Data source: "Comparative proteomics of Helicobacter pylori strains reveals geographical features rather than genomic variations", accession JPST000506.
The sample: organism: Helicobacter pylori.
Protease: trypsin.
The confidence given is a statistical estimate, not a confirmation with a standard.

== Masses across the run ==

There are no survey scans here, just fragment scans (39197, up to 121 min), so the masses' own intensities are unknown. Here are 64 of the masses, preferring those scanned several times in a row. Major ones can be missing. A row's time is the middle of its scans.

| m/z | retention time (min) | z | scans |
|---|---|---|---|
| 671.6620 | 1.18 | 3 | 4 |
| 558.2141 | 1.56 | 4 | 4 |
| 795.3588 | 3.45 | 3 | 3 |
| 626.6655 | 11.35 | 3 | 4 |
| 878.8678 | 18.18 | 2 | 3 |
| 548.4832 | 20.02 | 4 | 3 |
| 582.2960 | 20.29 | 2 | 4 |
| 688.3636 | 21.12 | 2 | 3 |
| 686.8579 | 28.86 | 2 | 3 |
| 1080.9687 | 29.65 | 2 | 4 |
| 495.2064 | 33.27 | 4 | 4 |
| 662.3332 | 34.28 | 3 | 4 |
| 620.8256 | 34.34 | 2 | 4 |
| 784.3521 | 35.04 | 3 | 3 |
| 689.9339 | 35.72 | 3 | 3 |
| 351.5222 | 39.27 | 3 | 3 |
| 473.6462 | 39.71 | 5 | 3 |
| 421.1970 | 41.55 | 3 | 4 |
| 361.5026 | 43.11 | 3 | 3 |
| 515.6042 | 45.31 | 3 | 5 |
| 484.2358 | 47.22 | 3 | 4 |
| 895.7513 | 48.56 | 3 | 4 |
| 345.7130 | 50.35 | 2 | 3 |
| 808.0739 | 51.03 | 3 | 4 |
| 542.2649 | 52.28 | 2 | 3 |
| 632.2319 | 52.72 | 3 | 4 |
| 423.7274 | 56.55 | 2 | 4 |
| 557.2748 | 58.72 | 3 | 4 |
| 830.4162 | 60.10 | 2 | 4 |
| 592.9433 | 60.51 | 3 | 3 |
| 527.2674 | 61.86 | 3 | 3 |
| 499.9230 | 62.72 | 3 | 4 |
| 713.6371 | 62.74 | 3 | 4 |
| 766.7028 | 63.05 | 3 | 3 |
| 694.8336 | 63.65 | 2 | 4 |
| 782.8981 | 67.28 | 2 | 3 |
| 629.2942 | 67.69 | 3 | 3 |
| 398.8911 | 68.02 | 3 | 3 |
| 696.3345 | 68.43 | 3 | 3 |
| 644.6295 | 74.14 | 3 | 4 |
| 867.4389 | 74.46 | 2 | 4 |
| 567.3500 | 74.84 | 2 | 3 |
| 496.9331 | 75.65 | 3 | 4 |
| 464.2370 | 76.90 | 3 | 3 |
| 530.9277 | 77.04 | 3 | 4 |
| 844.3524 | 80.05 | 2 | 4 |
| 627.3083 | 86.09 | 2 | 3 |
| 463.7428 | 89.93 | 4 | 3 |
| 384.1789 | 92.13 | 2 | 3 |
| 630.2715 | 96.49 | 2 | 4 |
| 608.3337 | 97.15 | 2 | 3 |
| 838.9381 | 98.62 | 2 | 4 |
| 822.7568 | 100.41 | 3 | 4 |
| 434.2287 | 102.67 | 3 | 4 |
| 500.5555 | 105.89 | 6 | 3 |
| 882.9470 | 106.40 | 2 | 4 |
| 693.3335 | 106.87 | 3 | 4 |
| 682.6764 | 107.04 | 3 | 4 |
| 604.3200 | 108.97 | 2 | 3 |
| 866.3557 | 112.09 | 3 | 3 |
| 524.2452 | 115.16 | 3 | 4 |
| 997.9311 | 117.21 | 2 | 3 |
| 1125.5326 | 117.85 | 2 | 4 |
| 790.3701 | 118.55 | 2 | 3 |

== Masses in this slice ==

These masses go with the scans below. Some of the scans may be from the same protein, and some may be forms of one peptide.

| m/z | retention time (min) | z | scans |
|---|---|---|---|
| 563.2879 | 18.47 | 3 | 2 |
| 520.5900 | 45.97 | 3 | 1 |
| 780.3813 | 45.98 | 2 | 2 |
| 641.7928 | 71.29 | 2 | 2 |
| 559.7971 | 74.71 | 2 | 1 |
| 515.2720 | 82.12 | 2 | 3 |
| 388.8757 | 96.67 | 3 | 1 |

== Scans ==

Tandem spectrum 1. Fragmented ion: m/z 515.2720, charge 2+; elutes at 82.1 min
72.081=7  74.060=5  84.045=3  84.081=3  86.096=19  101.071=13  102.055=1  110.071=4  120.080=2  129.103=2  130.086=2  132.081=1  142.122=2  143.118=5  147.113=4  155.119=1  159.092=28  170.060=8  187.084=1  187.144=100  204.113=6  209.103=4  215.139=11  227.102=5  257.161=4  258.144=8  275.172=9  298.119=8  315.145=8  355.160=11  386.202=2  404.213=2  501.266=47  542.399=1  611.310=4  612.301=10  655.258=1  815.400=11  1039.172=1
Peaks accounted for:
y1 +K 147.11
y2 +Q 275.17
y3 +E 404.21
y4 +P 501.27
y6 +WQ 815.40
b2 +TI 215.14
y1-H2O 129.10
y1-NH3 130.09
y2-H2O 257.16
y2-NH3 258.14
y3-H2O 386.20
y5-H2O 611.31
y5-NH3 612.30
a1 74.06
a2 187.14
internal-PE 227.10
internal-WQ 315.15
internal-QPE 355.16
imm. E-H2O 84.05
imm. K-NH3 84.08
imm. L/I 86.10
imm. Q 101.07
imm. E 102.06
imm. W 159.09
Leading candidate: TIWQPEQK [99%]
Source protein: Uncharacterized protein HP_0135 (HP_0135, P64655)

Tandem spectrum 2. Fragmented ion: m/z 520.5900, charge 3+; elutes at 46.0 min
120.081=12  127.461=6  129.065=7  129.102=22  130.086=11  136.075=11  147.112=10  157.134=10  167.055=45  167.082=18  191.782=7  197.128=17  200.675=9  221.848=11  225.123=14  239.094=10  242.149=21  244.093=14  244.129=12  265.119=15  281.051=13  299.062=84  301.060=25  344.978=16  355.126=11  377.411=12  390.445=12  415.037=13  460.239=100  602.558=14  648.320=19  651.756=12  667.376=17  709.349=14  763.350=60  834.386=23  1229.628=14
Peaks accounted for:
y1 +K 147.11
y4 +PSE 460.24
y6 +ST 648.32
y7 +D 763.35
y8 +A 834.39
b2 +QI 242.15
y1-H2O 129.10
y1-NH3 130.09
b2-NH3 225.12
b6-NH3 709.35
Leading candidate: QILQNEADSTPSEK [90%]
Source protein: Uncharacterized protein HP_0135 (HP_0135, P64655)

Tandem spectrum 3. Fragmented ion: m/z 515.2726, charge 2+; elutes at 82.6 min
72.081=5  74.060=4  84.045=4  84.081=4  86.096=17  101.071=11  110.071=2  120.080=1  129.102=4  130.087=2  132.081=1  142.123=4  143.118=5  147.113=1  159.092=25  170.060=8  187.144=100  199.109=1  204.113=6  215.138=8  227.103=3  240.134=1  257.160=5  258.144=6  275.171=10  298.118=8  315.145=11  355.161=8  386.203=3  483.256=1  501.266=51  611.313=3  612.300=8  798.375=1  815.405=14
Same precursor as scan 1. Recurring here: that scan's b2, y1, y2, y4 and y6.
Peaks accounted for:
y1 +K 147.11
y2 +Q 275.17
y4 +PE 501.27
y6 +WQ 815.41
b2 +TI 215.14
y1-H2O 129.10
y1-NH3 130.09
y2-H2O 257.16
y2-NH3 258.14
y3-H2O 386.20
y4-H2O 483.26
y5-H2O 611.31
y5-NH3 612.30
y6-NH3 798.38
a1 74.06
a2 187.14
internal-PE-CO 199.11
internal-PE 227.10
internal-WQ 315.15
internal-QPE 355.16
imm. E-H2O 84.05
imm. K-NH3 84.08
imm. L/I 86.10
imm. Q 101.07
imm. W 159.09
Leading candidate: TIWQPEQK [99%]
Source protein: Uncharacterized protein HP_0135 (HP_0135, P64655)

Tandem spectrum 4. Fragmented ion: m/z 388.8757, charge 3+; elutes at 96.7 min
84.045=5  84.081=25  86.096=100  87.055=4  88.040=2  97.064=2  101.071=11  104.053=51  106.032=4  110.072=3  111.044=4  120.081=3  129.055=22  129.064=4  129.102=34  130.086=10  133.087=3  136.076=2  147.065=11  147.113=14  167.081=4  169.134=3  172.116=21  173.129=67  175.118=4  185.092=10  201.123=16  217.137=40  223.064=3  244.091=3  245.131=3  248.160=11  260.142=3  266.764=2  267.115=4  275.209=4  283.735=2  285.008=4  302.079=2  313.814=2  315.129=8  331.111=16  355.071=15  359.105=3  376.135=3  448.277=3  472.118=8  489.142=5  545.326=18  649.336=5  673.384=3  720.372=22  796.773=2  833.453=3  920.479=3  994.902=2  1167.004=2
Peaks accounted for: none made
Leading candidate: unidentified

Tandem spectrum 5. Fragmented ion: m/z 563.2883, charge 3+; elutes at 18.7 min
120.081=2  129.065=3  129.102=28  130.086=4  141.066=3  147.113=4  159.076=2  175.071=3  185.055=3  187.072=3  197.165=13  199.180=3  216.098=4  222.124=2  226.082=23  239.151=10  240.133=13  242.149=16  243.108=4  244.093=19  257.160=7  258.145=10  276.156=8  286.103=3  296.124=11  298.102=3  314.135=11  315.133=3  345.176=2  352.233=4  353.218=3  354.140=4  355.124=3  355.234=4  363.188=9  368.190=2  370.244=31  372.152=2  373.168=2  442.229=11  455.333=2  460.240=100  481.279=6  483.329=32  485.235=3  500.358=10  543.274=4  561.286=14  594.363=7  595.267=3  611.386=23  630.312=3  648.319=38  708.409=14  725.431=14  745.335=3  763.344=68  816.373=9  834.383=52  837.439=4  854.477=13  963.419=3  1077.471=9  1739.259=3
Compared with scan 2, the neutral mass is about 128.09 Da heavier. Recurring here: that scan's y1, y4, y6, y7 and y8. Moved by the same mass: scan 2's b2 to 370.24 (b3 here).
Peaks accounted for:
y1 +K 147.11
y2 +E 276.16
y3 +S 363.19
y4 +P 460.24
y5 +T 561.29
y6 +S 648.32
y7 +D 763.34
y8 +A 834.38
y9 +E 963.42
y10 +N 1077.47
b2 +KQ 257.16
b3 +I 370.24
b4 +L 483.33
b5 +Q 611.39
b6 +N 725.43
b7 +E 854.48
y1-H2O 129.10
y1-NH3 130.09
y2-H2O 258.15
y3-H2O 345.18
y4-H2O 442.23
y5-H2O 543.27
y6-H2O 630.31
y7-H2O 745.34
y7-H2O^2+ 373.17
y8-H2O 816.37
b2-H2O 239.15
b2-NH3 240.13
b2-H2O^2+ 120.08
b3-H2O 352.23
b3-NH3 353.22
b5-NH3 594.36
b6-NH3 708.41
b7-NH3 837.44
a4 455.33
internal-AD-CO 159.08
internal-AD 187.07
internal-NE-CO 216.10
internal-NE-H2O 226.08
internal-QI 242.15
internal-QN 243.11
internal-NE 244.09
internal-PSE-H2O 296.12
internal-PSE 314.14
internal-QNE-H2O 354.14
internal-QIL 355.23
internal-QNE 372.15
internal-LQNE 485.24
Leading candidate: KQILQNEADSTPSEK [99%]
Source protein: Uncharacterized protein HP_0135 (HP_0135, P64655)

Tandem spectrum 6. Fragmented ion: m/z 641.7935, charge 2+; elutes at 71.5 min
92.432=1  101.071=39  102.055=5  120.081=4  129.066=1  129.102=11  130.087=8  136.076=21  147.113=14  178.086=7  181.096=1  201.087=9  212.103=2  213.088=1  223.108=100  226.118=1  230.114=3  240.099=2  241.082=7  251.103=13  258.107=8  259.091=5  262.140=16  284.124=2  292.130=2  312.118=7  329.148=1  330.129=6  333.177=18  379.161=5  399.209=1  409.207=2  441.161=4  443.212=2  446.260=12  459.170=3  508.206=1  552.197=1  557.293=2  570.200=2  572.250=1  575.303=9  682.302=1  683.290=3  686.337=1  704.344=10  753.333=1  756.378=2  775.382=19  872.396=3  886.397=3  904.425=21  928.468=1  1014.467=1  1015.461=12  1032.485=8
Peaks accounted for:
y1 +K 147.11
y2 +D 262.14
y3 +A 333.18
y4 +I 446.26
y5 +E 575.30
y6 +E 704.34
y7 +A 775.38
y8 +E 904.43
y9 +Q 1032.49
b2 +SY 251.10
b3 +Q 379.16
b4 +E 508.21
y1-H2O 129.10
y1-NH3 130.09
y5-H2O 557.29
y6-H2O 686.34
y9-H2O 1014.47
y9-NH3 1015.46
a2 223.11
internal-EA 201.09
internal-QE-CO 230.11
internal-QE-H2O 240.10
internal-EE-H2O 241.08
internal-QE 258.11
internal-EE 259.09
internal-YQ 292.13
internal-EAE-H2O 312.12
internal-QEA 329.15
internal-EAE 330.13
internal-AEEI 443.21
internal-EAEE 459.17
imm. Q 101.07
imm. E 102.06
imm. Y 136.08
Leading candidate: SYQEAEEIADK [99%]
Source protein: Biotin carboxylase (AA977_04950, A0A1A9HET4)

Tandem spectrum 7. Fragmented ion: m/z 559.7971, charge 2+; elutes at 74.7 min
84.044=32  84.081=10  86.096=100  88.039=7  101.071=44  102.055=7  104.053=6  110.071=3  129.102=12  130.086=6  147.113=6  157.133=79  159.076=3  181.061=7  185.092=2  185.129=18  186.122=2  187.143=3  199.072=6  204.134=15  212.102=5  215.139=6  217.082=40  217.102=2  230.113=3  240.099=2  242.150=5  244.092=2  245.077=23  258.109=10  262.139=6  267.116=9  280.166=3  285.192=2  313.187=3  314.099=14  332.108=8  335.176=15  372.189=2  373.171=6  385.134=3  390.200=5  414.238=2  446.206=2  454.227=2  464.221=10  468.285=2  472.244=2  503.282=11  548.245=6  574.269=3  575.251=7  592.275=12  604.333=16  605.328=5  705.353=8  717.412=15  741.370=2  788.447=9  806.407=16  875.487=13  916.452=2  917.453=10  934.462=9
Peaks accounted for:
y1 +K 147.11
y2 +G 204.13
y3 +M 335.18
y4 +E 464.22
y5 +Q 592.28
y6 +I 705.35
y7 +T 806.41
y8 +Q 934.46
b2 +AI 185.13
b3 +Q 313.19
b4 +T 414.24
y1-H2O 129.10
y1-NH3 130.09
y2-H2O 186.12
y4-H2O 446.21
y5-H2O 574.27
y5-NH3 575.25
y8-H2O 916.45
a2 157.13
a3 285.19
internal-TI-CO 187.14
internal-QT-H2O 212.10
internal-TI 215.14
internal-QT 230.11
internal-QE-H2O 240.10
internal-IQ 242.15
internal-QE 258.11
internal-TIQE 472.24
imm. E-H2O 84.04
imm. K-NH3 84.08
imm. L/I 86.10
imm. Q 101.07
imm. E 102.06
imm. M 104.05
Leading candidate: AIQTIQEMGK [99%]
Source protein: Biotin carboxylase (AA977_04950, A0A1A9HET4)

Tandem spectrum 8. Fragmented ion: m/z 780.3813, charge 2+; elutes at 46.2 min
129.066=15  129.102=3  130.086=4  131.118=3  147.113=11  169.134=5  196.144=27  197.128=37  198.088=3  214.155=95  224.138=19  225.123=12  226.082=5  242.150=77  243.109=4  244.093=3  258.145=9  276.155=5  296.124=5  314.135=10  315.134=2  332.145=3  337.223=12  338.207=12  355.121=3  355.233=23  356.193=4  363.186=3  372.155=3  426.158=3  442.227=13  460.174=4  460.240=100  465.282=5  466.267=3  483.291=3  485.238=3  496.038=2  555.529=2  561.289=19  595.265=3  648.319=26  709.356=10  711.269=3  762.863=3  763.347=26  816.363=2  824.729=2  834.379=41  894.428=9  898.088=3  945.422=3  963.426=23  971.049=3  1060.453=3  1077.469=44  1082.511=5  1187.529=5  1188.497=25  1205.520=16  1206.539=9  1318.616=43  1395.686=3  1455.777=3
Same neutral mass as scan 2, in a different charge state and at about the same time. Shared peaks include that scan's b2, y1, y4, y6, y7 and y8.
Peaks accounted for:
y1 +K 147.11
y2 +E 276.16
y3 +S 363.19
y4 +P 460.24
y5 +T 561.29
y6 +S 648.32
y7 +D 763.35
y8 +A 834.38
y9 +E 963.43
y10 +N 1077.47
y11 +Q 1205.52
y12 +L 1318.62
b2 +QI 242.15
b3 +L 355.23
b4 +Q 483.29
y1-H2O 129.10
y1-NH3 130.09
y2-H2O 258.15
y4-H2O 442.23
y8-H2O 816.36
y9-H2O 945.42
y10-NH3 1060.45
y11-H2O 1187.53
y11-NH3 1188.50
b2-H2O 224.14
b2-NH3 225.12
b3-H2O 337.22
b3-NH3 338.21
b4-H2O 465.28
b4-NH3 466.27
b6-NH3 709.36
b8-H2O 894.43
b10-H2O 1082.51
a2 214.16
internal-NE-H2O 226.08
internal-QN 243.11
internal-NE 244.09
internal-PSE-H2O 296.12
internal-PSE 314.14
internal-LQN 356.19
internal-LQNE 485.24
Leading candidate: QILQNEADSTPSEK [99%]
Source protein: Uncharacterized protein HP_0135 (HP_0135, P64655)

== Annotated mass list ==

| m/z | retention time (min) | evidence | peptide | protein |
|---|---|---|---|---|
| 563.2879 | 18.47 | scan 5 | KQILQNEADSTPSEK | HP_0135 |
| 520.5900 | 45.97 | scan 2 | QILQNEADSTPSEK | HP_0135 |
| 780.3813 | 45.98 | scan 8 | QILQNEADSTPSEK | HP_0135 |
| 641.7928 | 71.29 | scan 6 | SYQEAEEIADK | Biotin carboxylase (A0A1A9HET4) |
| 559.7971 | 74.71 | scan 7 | AIQTIQEMGK | Biotin carboxylase (A0A1A9HET4) |
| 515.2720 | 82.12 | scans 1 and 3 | TIWQPEQK | HP_0135 |
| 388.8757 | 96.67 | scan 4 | no label | - |

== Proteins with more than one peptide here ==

- Scans 1, 2, 3, 5 and 8: 3 peptides of Uncharacterized protein HP_0135 (HP_0135, P64655). These scans cover residues 22-44 of its 44 residues.
- Scans 6 and 7: 2 peptides of Biotin carboxylase (AA977_04950, A0A1A9HET4). These scans cover residues 28-37 and 151-161 of its 455 residues.